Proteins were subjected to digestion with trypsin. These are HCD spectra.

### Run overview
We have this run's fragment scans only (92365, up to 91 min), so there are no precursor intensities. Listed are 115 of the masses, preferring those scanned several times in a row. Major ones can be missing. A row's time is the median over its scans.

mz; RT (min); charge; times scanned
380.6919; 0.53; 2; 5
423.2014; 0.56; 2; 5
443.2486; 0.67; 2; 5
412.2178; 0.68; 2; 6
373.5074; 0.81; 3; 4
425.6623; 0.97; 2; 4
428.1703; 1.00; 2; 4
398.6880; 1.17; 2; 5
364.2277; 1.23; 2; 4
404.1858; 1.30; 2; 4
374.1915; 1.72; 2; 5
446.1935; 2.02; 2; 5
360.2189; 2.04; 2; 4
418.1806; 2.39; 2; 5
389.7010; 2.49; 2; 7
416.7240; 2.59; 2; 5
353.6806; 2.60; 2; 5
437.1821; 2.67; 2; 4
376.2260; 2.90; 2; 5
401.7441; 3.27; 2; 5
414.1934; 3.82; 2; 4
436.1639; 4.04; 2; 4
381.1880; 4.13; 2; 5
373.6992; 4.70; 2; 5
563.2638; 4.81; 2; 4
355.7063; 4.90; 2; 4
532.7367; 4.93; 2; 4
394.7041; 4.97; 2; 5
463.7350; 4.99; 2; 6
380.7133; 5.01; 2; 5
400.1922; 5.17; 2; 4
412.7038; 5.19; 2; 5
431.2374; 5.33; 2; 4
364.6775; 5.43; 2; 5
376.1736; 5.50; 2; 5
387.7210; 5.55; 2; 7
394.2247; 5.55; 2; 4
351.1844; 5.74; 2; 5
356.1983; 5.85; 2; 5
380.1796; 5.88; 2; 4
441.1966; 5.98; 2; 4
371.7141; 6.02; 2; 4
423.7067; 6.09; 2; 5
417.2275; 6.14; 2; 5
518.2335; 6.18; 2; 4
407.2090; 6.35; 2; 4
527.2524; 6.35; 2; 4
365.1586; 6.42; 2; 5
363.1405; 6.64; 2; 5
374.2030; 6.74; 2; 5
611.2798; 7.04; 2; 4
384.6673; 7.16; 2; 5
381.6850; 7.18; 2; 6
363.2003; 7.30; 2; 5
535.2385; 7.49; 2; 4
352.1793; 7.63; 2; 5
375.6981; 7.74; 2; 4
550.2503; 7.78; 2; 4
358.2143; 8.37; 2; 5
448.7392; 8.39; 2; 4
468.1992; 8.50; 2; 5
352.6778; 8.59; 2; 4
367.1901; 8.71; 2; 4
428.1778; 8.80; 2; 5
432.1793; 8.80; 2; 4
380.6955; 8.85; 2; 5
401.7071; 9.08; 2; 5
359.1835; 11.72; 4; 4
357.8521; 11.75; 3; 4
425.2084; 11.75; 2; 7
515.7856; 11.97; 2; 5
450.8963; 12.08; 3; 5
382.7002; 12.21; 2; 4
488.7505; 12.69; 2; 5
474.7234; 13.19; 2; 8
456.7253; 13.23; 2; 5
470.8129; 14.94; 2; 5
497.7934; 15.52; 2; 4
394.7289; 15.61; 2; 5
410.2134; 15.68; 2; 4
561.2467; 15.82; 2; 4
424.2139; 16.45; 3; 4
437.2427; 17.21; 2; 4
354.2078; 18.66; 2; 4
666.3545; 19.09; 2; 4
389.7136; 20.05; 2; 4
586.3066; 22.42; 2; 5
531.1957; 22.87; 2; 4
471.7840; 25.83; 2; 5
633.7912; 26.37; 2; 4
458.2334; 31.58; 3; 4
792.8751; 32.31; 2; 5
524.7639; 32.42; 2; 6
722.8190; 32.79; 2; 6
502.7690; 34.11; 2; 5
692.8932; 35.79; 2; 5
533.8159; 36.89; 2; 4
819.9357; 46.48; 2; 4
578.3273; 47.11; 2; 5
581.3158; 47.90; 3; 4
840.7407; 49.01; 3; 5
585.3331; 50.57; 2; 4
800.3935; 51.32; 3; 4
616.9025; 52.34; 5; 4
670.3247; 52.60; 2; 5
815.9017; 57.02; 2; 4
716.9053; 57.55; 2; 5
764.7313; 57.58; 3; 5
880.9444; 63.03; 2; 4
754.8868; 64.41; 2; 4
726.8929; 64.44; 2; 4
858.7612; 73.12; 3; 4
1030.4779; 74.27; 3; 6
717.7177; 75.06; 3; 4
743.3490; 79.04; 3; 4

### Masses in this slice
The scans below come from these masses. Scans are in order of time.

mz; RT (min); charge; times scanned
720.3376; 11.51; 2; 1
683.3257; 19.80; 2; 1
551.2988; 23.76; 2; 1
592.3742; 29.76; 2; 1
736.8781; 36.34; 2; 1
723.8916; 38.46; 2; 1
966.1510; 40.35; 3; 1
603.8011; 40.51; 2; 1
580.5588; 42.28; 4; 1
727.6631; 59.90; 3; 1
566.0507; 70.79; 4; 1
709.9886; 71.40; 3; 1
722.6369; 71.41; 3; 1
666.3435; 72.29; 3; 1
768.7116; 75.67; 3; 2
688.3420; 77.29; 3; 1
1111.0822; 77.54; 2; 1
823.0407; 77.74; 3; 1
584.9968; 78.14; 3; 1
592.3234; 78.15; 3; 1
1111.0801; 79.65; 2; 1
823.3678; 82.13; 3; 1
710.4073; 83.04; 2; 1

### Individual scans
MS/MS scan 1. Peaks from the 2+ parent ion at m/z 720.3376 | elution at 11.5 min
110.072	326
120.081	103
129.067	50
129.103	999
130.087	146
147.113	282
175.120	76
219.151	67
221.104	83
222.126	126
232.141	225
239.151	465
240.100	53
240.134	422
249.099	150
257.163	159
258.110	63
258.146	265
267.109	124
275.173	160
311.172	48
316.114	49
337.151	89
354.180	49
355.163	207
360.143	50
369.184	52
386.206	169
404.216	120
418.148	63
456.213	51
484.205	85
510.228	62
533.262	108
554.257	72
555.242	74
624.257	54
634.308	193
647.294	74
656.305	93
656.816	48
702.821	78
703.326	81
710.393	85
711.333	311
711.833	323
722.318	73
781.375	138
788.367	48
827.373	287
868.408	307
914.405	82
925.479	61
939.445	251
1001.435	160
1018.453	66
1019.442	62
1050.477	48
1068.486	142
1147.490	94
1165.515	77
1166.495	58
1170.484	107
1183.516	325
Candidate: QKDEASFTEEQK (99%)
Matched peaks:
  120.08 imm F
  129.10 y1-18
  130.09 y1-17
  147.11 y1
  239.15 b2-18
  240.10 internal-EQ-18
  240.13 b2-17
  257.16 b2
  258.11 internal-EQ
  258.15 y2-17
  275.17 y2
  316.11 internal-DEA
  354.18 b3-18
  355.16 b3-17
  360.14 internal-TEE
  386.21 y3-18
  404.22 y3
  484.21 b4-17
  510.23 b9-17^2
  533.26 y4
  554.26 b5-18
  555.24 b5-17
  634.31 y5
  647.29 b11^2
  656.31 y11^2
  711.33 prec-18^2
  711.83 prec-17^2
  781.38 y6
  788.37 b7-18
  868.41 y7
  939.45 y8
  1018.45 b9-18
  1019.44 b9-17
  1050.48 y9-18
  1068.49 y9
  1147.49 b10-18
  1165.52 b10
  1166.50 y10-17
  1183.52 y10

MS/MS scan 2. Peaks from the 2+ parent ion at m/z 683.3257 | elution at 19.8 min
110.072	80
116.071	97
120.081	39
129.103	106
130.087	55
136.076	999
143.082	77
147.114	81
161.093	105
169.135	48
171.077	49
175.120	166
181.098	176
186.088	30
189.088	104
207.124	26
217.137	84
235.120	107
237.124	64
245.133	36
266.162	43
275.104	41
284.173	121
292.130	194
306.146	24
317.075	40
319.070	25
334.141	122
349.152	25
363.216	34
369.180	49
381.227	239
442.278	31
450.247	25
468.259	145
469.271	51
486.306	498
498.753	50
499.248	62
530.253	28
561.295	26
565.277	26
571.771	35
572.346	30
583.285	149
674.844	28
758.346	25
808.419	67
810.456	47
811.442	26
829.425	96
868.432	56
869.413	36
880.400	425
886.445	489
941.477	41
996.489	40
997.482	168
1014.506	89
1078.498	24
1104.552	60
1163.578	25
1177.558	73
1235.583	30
Candidate: STYQGFVDSPHK (99%)
Matched peaks:
  110.07 imm H
  120.08 imm F
  129.10 y1-18
  130.09 y1-17
  136.08 imm Y
  147.11 y1
  161.09 a2
  171.08 b2-18
  186.09 internal-QG
  189.09 b2
  207.12 internal-PH-28
  235.12 internal-PH
  266.16 y2-18
  284.17 y2
  292.13 internal-YQ
  334.14 b3-18
  349.15 internal-YQG
  363.22 y3-18
  381.23 y3
  450.25 y4-18
  468.26 y4
  498.75 y9-18^2
  499.25 y9-17^2
  565.28 y5-18
  583.29 y5
  829.43 y7
  868.43 y8-18
  869.41 y8-17
  886.45 y8
  996.49 y9-18
  997.48 y9-17
  1014.51 y9

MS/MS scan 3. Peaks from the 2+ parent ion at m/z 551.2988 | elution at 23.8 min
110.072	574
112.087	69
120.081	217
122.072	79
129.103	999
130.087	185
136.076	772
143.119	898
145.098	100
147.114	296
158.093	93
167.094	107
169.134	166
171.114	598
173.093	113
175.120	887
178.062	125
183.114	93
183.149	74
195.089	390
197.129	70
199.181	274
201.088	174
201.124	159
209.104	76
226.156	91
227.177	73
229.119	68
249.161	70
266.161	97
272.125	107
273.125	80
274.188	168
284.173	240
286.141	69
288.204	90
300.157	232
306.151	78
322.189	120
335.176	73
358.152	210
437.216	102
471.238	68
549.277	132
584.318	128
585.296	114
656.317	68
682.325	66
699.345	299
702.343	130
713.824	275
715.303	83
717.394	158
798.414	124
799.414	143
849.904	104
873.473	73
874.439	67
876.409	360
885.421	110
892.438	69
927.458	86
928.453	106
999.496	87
Candidate: IDGVSSTPAVR (90%)
Matched peaks:
  112.09 imm R-17
  158.09 y1-17
  175.12 y1
  201.12 a2
  229.12 b2
  274.19 y2
  286.14 b3
  717.39 y7

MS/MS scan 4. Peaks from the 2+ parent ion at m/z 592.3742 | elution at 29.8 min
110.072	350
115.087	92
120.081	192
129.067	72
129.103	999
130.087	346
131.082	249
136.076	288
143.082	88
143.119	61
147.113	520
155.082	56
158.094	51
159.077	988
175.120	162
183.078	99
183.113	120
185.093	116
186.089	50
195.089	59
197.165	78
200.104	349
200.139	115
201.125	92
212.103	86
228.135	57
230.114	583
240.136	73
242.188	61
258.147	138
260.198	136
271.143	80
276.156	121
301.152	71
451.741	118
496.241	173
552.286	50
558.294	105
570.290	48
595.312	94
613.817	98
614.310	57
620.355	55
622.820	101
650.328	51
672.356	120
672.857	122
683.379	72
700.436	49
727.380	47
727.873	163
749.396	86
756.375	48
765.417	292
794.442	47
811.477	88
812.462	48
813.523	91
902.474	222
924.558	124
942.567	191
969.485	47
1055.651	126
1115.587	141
Candidate: KLELQQAIIK (99%)
Matched peaks:
  129.10 y1-18
  130.09 y1-17
  147.11 y1
  242.19 b2
  260.20 y2
  700.44 y6
  794.44 b7-17
  811.48 b7
  813.52 y7
  924.56 b8
  942.57 y8
  1055.65 y9

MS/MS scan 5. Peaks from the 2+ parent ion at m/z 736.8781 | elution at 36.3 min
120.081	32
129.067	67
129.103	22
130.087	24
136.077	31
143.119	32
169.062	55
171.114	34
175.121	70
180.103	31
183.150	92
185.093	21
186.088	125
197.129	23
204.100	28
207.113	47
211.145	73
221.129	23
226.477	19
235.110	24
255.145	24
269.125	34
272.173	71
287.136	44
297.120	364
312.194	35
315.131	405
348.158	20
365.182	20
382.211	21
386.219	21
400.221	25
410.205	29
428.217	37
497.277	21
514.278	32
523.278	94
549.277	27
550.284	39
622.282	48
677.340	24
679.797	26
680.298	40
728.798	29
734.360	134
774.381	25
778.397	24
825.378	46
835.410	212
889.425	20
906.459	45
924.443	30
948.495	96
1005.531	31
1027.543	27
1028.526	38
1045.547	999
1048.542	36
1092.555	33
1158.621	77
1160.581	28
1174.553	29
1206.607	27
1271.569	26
Candidate: EGQLPLTGQYNPR (99%)
Matched peaks:
  136.08 imm Y
  169.06 b2-18
  175.12 y1
  183.15 internal-LP-28
  186.09 internal-GQ
  211.15 internal-LP
  255.15 y2-17
  272.17 y2
  287.14 a3
  297.12 b3-18
  312.19 internal-PLT
  315.13 b3
  386.22 y3
  400.22 a4
  410.21 b4-18
  428.22 b4
  497.28 internal-PLTGQ
  514.28 y9-18^2
  523.28 y9^2
  549.28 y4
  677.34 y5
  734.36 y6
  835.41 y7
  948.50 y8
  1027.54 y9-18
  1028.53 y9-17
  1045.55 y9
  1158.62 y10

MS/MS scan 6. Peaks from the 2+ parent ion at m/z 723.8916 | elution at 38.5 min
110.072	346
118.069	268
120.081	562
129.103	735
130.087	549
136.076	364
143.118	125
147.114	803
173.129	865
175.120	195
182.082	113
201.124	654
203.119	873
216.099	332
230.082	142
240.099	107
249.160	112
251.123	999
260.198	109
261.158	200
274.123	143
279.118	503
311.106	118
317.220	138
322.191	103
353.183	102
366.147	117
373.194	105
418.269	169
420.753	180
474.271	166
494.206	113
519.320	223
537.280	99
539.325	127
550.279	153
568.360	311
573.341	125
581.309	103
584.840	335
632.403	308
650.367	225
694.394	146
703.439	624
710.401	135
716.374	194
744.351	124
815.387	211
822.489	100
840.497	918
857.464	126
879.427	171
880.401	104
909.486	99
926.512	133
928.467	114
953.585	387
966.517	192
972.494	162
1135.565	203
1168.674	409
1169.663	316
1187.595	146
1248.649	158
Candidate: FMSQLHALTTGIK (99%)
Matched peaks:
  110.07 imm H
  120.08 imm F
  129.10 y1-18
  130.09 y1-17
  147.11 y1
  216.10 internal-SQ
  251.12 a2
  260.20 y2
  279.12 b2
  317.22 y3
  322.19 internal-LHA
  366.15 b3
  418.27 y4
  420.75 y8^2
  494.21 b4
  519.32 y5
  584.84 y11^2
  632.40 y6
  650.37 y12^2
  703.44 y7
  744.35 b6
  815.39 b7
  822.49 y8-18
  840.50 y8
  928.47 b8
  953.59 y9
  1168.67 y11
  1187.60 b11
Looks chimeric with: TVLYDFHVVNGGK, 2+, precursor 724.88. Ions: b2 201.12, y3 261.16, y5 474.27, y6 573.34, y7 710.40, y8 857.46, y9 972.49, y10 1135.57, y11 1248.65

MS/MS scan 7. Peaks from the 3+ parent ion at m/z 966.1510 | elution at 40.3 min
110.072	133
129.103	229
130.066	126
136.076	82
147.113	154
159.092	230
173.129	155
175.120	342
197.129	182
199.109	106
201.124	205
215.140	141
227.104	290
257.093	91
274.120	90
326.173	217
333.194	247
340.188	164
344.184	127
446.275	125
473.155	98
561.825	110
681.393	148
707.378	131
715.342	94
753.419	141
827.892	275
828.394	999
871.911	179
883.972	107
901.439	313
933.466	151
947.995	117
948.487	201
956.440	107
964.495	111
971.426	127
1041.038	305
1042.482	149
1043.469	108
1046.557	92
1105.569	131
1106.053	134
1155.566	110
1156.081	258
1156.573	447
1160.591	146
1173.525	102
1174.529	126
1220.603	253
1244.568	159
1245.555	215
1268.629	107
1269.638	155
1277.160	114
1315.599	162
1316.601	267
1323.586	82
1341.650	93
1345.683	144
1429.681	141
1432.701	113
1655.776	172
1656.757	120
Candidate: ITEIETEGEQNFGSPAAPVQERPIQR (99%)
Matched peaks:
  175.12 y1
  197.13 b2-18
  215.14 b2
  326.17 b3-18
  344.18 b3
  561.83 y9^2
  681.39 y12^2
  753.42 y14^2
  883.97 y16^2
  948.00 y17^2
  1041.04 y19^2
  1105.57 y20^2
  1156.08 y21^2
  1156.57 y21^2 iso1
  1220.60 y22^2
  1244.57 b11
  1268.63 y23-17^2
  1277.16 y23^2
  1341.65 y24^2

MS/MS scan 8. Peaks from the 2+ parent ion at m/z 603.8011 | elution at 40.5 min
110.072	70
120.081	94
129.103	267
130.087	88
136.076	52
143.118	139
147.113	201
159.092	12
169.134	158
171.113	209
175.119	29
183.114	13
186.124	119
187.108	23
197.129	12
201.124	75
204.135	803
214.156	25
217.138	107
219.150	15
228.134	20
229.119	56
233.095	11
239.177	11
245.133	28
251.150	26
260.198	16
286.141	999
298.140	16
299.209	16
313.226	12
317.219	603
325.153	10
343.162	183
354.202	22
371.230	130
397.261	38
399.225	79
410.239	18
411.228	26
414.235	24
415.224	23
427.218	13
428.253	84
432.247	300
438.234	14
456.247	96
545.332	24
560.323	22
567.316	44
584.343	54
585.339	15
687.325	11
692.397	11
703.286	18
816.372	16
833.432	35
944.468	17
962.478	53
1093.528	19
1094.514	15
Candidate: LMESWYHLK (90%)
Matched peaks:
  110.07 imm H
  129.10 y1-18
  130.09 y1-17
  136.08 imm Y
  147.11 y1
  159.09 imm W
  217.14 a2
  245.13 b2
  260.20 y2
  397.26 y3
  560.32 y4
  833.43 y6
  944.47 y7-18
  962.48 y7
  1093.53 y8

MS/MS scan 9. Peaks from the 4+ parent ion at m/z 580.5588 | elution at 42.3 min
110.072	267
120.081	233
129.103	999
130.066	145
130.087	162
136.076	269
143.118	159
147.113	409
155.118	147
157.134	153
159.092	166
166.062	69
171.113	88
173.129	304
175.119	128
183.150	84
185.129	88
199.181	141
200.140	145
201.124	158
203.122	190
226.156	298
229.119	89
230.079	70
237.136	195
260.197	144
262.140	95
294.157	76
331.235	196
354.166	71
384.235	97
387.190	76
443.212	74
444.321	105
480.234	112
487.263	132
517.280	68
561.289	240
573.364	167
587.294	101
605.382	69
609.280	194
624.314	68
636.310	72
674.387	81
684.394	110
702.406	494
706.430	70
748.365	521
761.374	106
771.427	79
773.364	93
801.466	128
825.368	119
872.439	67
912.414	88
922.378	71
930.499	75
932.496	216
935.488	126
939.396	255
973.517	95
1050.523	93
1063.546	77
Candidate: GLKPYVTLHHWDTPLGLEDK (90%)
Matched peaks:
  110.07 imm H
  129.10 y1-18
  130.09 y1-17
  136.08 imm Y
  143.12 a2
  147.11 y1
  159.09 imm W
  171.11 b2
  262.14 y2
  561.29 y5
  587.29 y10^2
  771.43 y7
  872.44 y15-17^2
Looks chimeric with: VHGWETDNVEEIALK, 3+, precursor 580.63. Ions: b2 237.14, y2 260.20, b3 294.16, y3 331.24, y4 444.32, b4 480.23, y5 573.36, b5 609.28, y6 702.41, b8 939.40

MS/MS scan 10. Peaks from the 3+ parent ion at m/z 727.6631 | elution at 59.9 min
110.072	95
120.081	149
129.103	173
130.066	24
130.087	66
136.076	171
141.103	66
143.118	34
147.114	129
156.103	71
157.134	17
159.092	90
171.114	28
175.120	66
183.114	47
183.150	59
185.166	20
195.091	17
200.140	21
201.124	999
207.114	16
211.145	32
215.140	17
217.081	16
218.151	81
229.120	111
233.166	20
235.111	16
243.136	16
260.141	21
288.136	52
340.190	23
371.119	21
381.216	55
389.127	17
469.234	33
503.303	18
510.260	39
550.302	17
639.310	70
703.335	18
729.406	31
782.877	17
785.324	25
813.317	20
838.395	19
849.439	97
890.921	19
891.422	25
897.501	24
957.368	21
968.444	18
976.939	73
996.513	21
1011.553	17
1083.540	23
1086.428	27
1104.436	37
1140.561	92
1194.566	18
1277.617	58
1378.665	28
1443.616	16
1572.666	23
Candidate: DIGDSEWTHGSFPLEEYAK (99%)
Matched peaks:
  110.07 imm H
  120.08 imm F
  129.10 y1-18
  130.09 y1-17
  136.08 imm Y
  143.12 internal-IG-28
  147.11 y1
  159.09 imm W
  171.11 internal-IG
  183.15 internal-PL-28
  195.09 internal-HG
  200.14 y2-18
  201.12 a2
  207.11 internal-SF-28
  211.15 internal-PL
  215.14 internal-LE-28
  217.08 internal-SE
  218.15 y2
  229.12 b2
  235.11 internal-SF
  243.14 internal-LE
  260.14 internal-WT-28
  288.14 internal-WT
  340.19 internal-PLE
  381.22 y3
  469.23 internal-PLEE
  510.26 y4
  639.31 y5
  703.34 internal-PLEEYA
  782.88 y13^2
  785.32 b7-18
  838.40 y14-18^2
  849.44 y7
  890.92 y15^2
  891.42 y15^2 iso1
  968.44 y17-17^2
  976.94 y17^2
  996.51 y8
  1083.54 y9
  1140.56 y10
  1277.62 y11
  1378.67 y12

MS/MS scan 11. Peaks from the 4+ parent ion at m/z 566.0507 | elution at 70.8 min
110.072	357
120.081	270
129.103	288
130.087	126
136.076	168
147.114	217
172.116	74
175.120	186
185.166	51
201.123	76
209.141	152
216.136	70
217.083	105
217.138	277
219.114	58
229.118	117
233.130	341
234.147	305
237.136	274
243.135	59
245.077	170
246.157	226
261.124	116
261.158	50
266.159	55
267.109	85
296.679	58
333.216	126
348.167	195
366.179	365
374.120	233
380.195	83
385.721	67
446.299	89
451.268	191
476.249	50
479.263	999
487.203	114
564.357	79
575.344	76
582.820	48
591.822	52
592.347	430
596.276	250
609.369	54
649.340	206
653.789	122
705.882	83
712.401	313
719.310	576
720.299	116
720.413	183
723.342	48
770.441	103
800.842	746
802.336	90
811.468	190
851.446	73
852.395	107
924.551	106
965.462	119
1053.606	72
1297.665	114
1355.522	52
Candidate: HVEIIQMIDEELVHEIVSK (99%)
Matched peaks:
  110.07 imm H
  129.10 y1-18
  130.09 y1-17
  147.11 y1
  201.12 internal-VE-28
  209.14 a2
  216.14 y2-18
  217.08 internal-DE-28
  229.12 internal-VE
  234.15 y2
  237.14 b2
  243.14 internal-EI
  245.08 internal-DE
  267.11 internal-HE
  296.68 b5^2
  333.22 y3
  348.17 b3-18
  366.18 b3
  374.12 internal-DEE
  380.20 internal-HEI
  446.30 y4
  451.27 a4
  479.26 b4
  487.20 internal-IDEE
  564.36 a5
  575.34 y5
  582.82 y10-18^2
  591.82 y10^2
  592.35 b5
  649.34 y11^2
  705.88 y12^2
  712.40 y6
  720.41 b6
  811.47 y7
  851.45 b7
  924.55 y8
  1053.61 y9
  1297.67 y11

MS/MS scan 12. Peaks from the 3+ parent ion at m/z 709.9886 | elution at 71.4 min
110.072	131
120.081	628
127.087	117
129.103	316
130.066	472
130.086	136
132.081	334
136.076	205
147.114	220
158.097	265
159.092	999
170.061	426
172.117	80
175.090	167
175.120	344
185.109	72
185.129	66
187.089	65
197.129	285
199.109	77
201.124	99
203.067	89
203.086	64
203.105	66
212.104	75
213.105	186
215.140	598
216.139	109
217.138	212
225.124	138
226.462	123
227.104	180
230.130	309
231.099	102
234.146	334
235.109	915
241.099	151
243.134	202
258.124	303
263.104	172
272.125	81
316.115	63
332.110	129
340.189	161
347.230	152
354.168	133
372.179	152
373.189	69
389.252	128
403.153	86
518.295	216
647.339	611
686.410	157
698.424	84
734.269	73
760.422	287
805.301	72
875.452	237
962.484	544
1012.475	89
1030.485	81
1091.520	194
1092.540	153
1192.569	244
Candidate: DFSDEASALTESDIEETLR (99%)
Matched peaks:
  120.08 imm F
  175.12 y1
  235.11 a2
  263.10 b2
  316.12 internal-DEA
  332.11 internal-SDE
  354.17 internal-IEE-18
  372.18 internal-IEE
  389.25 y3
  518.30 y4
  647.34 y5
  734.27 b7-18
  760.42 y6
  805.30 b8-18
  875.45 y7
  962.48 y8
  1091.52 y9
  1192.57 y10

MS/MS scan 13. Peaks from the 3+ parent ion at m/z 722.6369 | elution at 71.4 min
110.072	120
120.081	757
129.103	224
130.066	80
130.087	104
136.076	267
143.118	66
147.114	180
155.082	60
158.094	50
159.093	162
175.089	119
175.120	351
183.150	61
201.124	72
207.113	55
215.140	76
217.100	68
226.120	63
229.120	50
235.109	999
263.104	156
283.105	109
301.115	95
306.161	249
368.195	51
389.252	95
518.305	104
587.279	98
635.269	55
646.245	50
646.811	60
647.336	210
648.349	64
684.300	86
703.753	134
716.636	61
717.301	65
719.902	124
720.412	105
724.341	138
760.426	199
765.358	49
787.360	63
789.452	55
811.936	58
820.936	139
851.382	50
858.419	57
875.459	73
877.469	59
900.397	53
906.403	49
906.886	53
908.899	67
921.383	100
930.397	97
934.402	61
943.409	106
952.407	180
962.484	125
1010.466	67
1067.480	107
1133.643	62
Relative to scan 12, this peptide measures about 37.94 Da heavier. Recurring here: that scan's b2, y1, y3, y5, y6, y7 and y8.
Candidate: DFSDEASALTESDIEETLR, carrying a calcium ion in place of two protons (+37.947 Da) at an undetermined site (90%)
Matched peaks:
  120.08 imm F
  158.09 y1-17
  175.12 y1
  201.12 internal-DI-28
  215.14 internal-LT
  229.12 internal-DI
  235.11 a2
  263.10 b2
  389.25 y3
  647.34 y5
  684.30 y18^3
  716.64 prec-18^3
  760.43 y6
  851.38 y15^2
  858.42 y7-17
  875.46 y7
  908.90 y16^2
  943.41 y17-18^2
  952.41 y17^2
  962.48 y8

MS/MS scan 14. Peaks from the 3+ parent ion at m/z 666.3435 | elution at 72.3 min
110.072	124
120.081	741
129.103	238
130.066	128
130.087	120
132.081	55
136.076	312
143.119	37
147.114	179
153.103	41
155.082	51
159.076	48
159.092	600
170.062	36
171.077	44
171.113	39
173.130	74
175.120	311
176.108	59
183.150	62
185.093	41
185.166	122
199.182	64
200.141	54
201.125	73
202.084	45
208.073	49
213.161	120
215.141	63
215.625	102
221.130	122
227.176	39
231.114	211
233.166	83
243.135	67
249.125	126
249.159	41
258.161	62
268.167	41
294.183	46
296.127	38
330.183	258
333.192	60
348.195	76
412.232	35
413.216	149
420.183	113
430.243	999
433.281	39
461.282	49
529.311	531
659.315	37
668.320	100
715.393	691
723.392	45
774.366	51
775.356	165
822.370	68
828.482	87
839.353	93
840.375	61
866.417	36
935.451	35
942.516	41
Candidate: FTVIFDTGSSNLWVPSAR (99%)
Matched peaks:
  120.08 imm F
  159.08 internal-TG
  159.09 imm W
  173.13 internal-TV-28
  175.12 y1
  185.09 internal-PS
  185.17 internal-VI-28
  201.13 internal-TV
  202.08 internal-SN
  213.16 internal-VI
  215.63 y4^2
  221.13 a2
  231.11 b2-18
  249.13 b2
  330.18 b3-18
  333.19 y3
  348.20 b3
  412.23 y4-18
  413.22 y4-17
  430.24 y4
  433.28 a4
  461.28 b4
  529.31 y5
  715.39 y6
  828.48 y7
  942.52 y8

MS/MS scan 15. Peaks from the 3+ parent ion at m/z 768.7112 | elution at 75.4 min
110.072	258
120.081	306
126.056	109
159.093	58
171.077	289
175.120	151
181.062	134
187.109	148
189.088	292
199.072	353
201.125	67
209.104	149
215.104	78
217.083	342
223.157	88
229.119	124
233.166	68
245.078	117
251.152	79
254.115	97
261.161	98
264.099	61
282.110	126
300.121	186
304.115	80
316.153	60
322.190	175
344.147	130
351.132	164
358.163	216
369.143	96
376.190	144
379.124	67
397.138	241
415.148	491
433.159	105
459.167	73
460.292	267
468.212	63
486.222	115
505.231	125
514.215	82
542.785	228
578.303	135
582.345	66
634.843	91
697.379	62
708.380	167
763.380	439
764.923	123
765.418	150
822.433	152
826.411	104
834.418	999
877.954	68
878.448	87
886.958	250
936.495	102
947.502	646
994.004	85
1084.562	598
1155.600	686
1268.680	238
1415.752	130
Candidate: ESTDVEDLFIAHIAGMDTLAR (99%)
Matched peaks:
  110.07 imm H
  120.08 imm F
  175.12 y1
  187.11 internal-DV-28
  189.09 a2
  199.07 b2-18
  201.13 internal-VE-28
  209.10 internal-AH
  215.10 internal-DV
  217.08 b2
  223.16 internal-HI-28
  229.12 internal-VE
  233.17 internal-LF-28
  245.08 internal-ED
  251.15 internal-HI
  261.16 internal-LF
  300.12 b3-18
  304.12 internal-STD
  316.15 internal-TDV
  322.19 internal-IAH
  344.15 internal-DVE
  358.16 internal-EDL
  376.19 internal-DLF
  415.15 b4-18
  433.16 b4
  460.29 y4
  505.23 internal-EDLF
  514.22 b5-18
  542.79 y10^2
  578.30 y11^2
  634.84 y12^2
  708.38 y13^2
  763.38 y7
  764.92 y14^2
  765.42 y14^2 iso1
  822.43 y15^2
  834.42 y8
  877.95 y16-18^2
  878.45 y16-17^2
  886.96 y16^2
  936.50 y17^2
  947.50 y9
  994.00 y18^2
  1084.56 y10
  1155.60 y11
  1268.68 y12
  1415.75 y13

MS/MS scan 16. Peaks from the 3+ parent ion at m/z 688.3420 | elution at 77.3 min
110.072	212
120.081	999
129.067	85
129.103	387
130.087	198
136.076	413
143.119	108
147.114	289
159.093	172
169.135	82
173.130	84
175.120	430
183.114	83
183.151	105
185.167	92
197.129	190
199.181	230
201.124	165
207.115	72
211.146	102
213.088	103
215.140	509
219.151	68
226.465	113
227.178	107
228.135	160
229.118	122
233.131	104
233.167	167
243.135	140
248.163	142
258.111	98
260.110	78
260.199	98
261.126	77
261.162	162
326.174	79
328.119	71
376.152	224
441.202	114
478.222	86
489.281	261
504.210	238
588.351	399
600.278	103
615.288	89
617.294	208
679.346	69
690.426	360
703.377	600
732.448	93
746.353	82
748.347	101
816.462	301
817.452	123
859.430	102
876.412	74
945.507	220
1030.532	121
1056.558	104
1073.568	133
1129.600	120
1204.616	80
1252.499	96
Candidate: ELPYDQLMQELDVTNVR (99%)
Matched peaks:
  136.08 imm Y
  175.12 y1
  215.14 a2
  243.14 b2
  376.15 internal-PYD
  489.28 y4
  504.21 internal-PYDQ
  588.35 y5
  617.29 internal-PYDQL
  703.38 y6
  816.46 y7
  859.43 b7
  945.51 y8
  1073.57 y9
  1204.62 y10

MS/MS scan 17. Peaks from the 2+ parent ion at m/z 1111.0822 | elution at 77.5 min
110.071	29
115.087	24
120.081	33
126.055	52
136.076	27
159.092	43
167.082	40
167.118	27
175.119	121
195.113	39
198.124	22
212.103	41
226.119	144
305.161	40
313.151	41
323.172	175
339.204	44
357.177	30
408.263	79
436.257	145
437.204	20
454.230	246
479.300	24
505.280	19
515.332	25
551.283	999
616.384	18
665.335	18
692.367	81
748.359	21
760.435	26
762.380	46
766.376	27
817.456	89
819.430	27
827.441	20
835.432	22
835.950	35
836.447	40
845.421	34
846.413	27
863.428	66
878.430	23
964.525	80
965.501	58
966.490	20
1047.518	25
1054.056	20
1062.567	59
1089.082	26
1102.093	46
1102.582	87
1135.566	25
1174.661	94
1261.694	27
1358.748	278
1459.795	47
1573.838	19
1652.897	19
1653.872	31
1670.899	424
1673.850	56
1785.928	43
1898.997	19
Candidate: PPQLDPNTPSPIFGGSTGGLLR (99%)
Matched peaks:
  120.08 imm F
  167.12 a2
  175.12 y1
  195.11 b2
  198.12 internal-PQ-28
  212.10 internal-PN
  226.12 internal-PQ
  305.16 b3-18
  313.15 internal-PNT
  323.17 b3
  339.20 internal-PQL
  357.18 internal-QLD
  408.26 a4
  436.26 b4
  454.23 internal-PQLD
  515.33 y5
  551.28 b5
  616.38 y6
  760.44 y8
  762.38 b7
  817.46 y9
  827.44 y17-17^2
  835.43 a8
  835.95 y17^2
  836.45 y17^2 iso1
  845.42 b8-18
  863.43 b8
  964.53 y10
  1047.52 b10
  1054.06 y21-17^2
  1062.57 y21^2
  1102.09 prec-18^2
  1102.58 prec-17^2
  1174.66 y12
  1261.69 y13
  1358.75 y14
  1459.80 y15
  1573.84 y16
  1653.87 y17-17
  1670.90 y17
  1785.93 y18
  1899.00 y19

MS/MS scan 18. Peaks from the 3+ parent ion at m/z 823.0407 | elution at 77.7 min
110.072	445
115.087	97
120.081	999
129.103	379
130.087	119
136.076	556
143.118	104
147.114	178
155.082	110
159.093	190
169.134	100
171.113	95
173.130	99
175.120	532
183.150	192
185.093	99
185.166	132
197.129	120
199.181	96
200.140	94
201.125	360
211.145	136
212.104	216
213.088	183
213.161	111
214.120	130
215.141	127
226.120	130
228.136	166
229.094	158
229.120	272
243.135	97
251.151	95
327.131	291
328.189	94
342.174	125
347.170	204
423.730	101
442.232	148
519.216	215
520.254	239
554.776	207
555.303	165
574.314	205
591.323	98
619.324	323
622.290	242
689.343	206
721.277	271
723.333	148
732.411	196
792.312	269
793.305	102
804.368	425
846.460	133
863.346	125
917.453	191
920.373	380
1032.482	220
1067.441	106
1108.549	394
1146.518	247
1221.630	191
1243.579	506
Candidate: DLVNILYGENGPDFGAASDGDGDR (99%)
Matched peaks:
  120.08 imm F
  136.08 imm Y
  175.12 y1
  201.13 a2
  229.12 b2
  328.19 b3
  347.17 y3
  442.23 b4
  519.22 y5
  721.28 y7
  792.31 y8
  863.35 y9
  920.37 y10
  1067.44 y11

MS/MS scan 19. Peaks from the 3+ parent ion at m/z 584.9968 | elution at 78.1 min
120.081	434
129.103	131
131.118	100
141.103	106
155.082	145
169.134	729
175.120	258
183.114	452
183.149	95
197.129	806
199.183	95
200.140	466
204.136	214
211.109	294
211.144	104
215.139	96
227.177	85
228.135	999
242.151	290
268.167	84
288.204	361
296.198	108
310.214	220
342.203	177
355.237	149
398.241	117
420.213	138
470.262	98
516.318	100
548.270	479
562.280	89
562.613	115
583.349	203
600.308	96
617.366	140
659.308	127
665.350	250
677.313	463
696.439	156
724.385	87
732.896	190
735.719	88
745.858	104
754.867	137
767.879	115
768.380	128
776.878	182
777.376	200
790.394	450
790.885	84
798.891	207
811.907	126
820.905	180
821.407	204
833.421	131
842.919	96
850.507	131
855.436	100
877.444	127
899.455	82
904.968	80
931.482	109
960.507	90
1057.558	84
Candidate: IQLLDLPGIIEGASEGK (99%)
Matched peaks:
  129.10 y1-18
  204.14 y2
  242.15 b2
  268.17 internal-LPG
  342.20 internal-LLD
  355.24 b3
  420.21 y4
  470.26 internal-QLLD
  548.27 y6
  583.35 b5
  659.31 y7-18
  677.31 y7
  696.44 b6
  790.39 y8
  850.51 b8
  960.51 y10
  1057.56 y11

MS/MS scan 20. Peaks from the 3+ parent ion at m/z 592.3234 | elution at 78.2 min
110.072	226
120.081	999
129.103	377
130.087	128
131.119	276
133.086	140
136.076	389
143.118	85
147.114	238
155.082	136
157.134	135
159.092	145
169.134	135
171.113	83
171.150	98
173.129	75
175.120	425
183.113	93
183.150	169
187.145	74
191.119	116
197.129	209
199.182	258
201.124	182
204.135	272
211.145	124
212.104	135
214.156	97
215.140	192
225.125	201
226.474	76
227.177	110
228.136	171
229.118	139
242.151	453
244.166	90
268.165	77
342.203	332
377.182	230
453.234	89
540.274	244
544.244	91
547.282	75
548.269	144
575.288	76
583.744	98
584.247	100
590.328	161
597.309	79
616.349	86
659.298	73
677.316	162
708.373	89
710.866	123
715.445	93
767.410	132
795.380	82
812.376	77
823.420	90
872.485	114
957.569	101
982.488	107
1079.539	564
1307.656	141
Relative to scan 19, this peptide measures about 21.98 Da heavier. Shared peaks include scan 19's b2, y2 and y6. Moved by the same mass: scan 19's y8 to 812.38, y10 to 982.49, y11 to 1079.54.
Candidate: IQLLDLPGIIEGASEGK and a sodium ion in place of a proton (+21.982 Da), position not fixed by the fragments (90%)
Matched peaks:
  129.10 y1-18
  130.09 y1-17
  147.11 y1
  204.14 y2
  214.16 a2
  225.13 b2-17
  242.15 b2
  268.17 internal-LPG
  342.20 internal-LLD
  540.27 y11^2
  548.27 y6
  710.87 y14^2
  767.41 y15^2
  812.38 y8
  982.49 y10
  1079.54 y11
  1307.66 y13

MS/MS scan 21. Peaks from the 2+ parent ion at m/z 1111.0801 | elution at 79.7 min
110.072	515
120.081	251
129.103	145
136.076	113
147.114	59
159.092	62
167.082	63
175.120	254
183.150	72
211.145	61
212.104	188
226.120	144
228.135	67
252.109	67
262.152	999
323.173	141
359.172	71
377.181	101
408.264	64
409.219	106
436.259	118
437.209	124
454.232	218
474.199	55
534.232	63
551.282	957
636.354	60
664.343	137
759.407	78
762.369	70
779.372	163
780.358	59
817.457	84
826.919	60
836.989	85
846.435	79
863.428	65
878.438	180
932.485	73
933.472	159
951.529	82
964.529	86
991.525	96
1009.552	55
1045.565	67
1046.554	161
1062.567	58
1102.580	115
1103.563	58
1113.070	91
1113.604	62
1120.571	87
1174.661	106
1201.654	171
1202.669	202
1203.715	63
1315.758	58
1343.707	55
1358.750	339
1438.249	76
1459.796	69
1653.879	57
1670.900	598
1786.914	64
The same precursor as scan 17, but 2 min later. Recurring here: that scan's y1, y9, y10, y12, y14, y15, y17 and y21^2.
Candidate: PPQLDPNTPSPIFGGSTGGLLR (90%)
Matched peaks:
  120.08 imm F
  175.12 y1
  228.14 internal-GGL
  323.17 b3
  408.26 a4
  436.26 b4
  454.23 internal-PQLD
  551.28 b5
  762.37 b7
  817.46 y9
  863.43 b8
  964.53 y10
  1062.57 y21^2
  1102.58 prec-17^2
  1174.66 y12
  1358.75 y14
  1459.80 y15
  1653.88 y17-17
  1670.90 y17

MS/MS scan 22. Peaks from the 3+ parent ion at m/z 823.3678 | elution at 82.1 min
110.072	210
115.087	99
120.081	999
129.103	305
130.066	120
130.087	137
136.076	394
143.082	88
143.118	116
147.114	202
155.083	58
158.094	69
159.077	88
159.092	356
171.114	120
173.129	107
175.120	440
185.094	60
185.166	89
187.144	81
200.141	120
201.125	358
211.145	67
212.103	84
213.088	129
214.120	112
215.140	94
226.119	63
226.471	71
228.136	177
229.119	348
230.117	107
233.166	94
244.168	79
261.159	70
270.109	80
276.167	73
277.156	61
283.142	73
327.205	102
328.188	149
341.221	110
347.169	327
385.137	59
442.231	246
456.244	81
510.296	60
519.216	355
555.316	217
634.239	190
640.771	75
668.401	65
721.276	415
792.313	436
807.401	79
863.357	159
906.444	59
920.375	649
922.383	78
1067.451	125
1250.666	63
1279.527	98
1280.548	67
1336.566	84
Against scan 18, the neutral mass is about 0.98 Da heavier. The peaks in common include that scan's y1, y3, y5, y7, y8, y9, y10 and y11.
Candidate: DLVNILYGEN[Deamidated]GPDFGAASDGDGDR (85%)
Matched peaks:
  115.09 internal-AA-28
  120.08 imm F
  136.08 imm Y
  143.08 internal-AA
  155.08 internal-GP
  158.09 y1-17
  159.08 internal-AS
  175.12 y1
  185.09 internal-PD-28
  200.14 internal-NI-28
  201.13 a2
  212.10 internal-AAS-18
  213.09 internal-PD
  214.12 internal-VN
  228.14 internal-NI
  229.12 b2
  230.12 internal-AAS
  270.11 internal-N[Deamidated]GP
  277.16 internal-LY
  327.21 internal-LVN
  328.19 b3
  341.22 internal-NIL
  347.17 y3
  385.14 internal-N[Deamidated]GPD
  442.23 b4
  519.22 y5
  555.32 b5
  634.24 y6
  668.40 b6
  721.28 y7
  792.31 y8
  863.36 y9
  920.38 y10
  1067.45 y11
  1279.53 y13

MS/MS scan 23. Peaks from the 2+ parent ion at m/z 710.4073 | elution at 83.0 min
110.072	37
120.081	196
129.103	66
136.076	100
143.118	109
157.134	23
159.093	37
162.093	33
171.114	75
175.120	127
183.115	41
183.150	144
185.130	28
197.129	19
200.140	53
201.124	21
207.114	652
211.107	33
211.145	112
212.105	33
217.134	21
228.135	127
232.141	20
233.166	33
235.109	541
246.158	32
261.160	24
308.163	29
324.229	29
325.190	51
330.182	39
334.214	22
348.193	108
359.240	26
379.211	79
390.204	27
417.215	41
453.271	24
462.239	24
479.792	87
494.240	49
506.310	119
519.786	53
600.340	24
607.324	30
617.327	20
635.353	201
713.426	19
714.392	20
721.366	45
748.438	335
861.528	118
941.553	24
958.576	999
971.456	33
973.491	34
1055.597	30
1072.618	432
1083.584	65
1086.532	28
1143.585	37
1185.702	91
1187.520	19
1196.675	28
Candidate: SFINPIIEFLAR (90%)
Matched peaks:
  120.08 imm F
  157.13 internal-LA-28
  175.12 y1
  183.15 internal-PI-28
  185.13 internal-LA
  200.14 internal-IN-28
  207.11 a2
  211.15 internal-PI
  212.11 internal-NP
  228.14 internal-IN
  233.17 internal-FI-28
  235.11 b2
  246.16 y2
  261.16 internal-FI
  324.23 internal-PII
  325.19 internal-INP
  330.18 b3-18
  348.19 b3
  359.24 y3
  390.20 internal-IEF
  453.27 internal-PIIE
  462.24 b4
  479.79 y8^2
  506.31 y4
  600.34 internal-PIIEF
  635.35 y5
  713.43 internal-PIIEFL
  748.44 y6
  861.53 y7
  941.55 y8-17
  958.58 y8
  1055.60 y9-17
  1072.62 y9
  1185.70 y10

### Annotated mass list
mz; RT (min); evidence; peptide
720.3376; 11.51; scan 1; QKDEASFTEEQK
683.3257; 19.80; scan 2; STYQGFVDSPHK
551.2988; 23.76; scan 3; IDGVSSTPAVR
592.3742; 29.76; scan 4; KLELQQAIIK
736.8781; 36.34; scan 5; EGQLPLTGQYNPR
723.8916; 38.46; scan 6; FMSQLHALTTGIK
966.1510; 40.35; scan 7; ITEIETEGEQNFGSPAAPVQERPIQR
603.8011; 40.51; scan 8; LMESWYHLK
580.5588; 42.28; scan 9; GLKPYVTLHHWDTPLGLEDK
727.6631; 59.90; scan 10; DIGDSEWTHGSFPLEEYAK
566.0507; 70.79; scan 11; HVEIIQMIDEELVHEIVSK
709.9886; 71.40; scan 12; DFSDEASALTESDIEETLR
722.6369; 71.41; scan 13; DFSDEASALTESDIEETLR plus a calcium ion in place of two protons (+37.947 Da), site not determined
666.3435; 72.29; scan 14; FTVIFDTGSSNLWVPSAR
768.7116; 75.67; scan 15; ESTDVEDLFIAHIAGMDTLAR
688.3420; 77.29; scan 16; ELPYDQLMQELDVTNVR
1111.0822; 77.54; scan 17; PPQLDPNTPSPIFGGSTGGLLR
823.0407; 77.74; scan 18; DLVNILYGENGPDFGAASDGDGDR
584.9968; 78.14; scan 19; IQLLDLPGIIEGASEGK
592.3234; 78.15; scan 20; IQLLDLPGIIEGASEGK + a sodium ion in place of a proton (+21.982 Da) (site open)
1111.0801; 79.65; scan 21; PPQLDPNTPSPIFGGSTGGLLR
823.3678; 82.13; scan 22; DLVNILYGEN[Deamidated]GPDFGAASDGDGDR
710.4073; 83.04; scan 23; SFINPIIEFLAR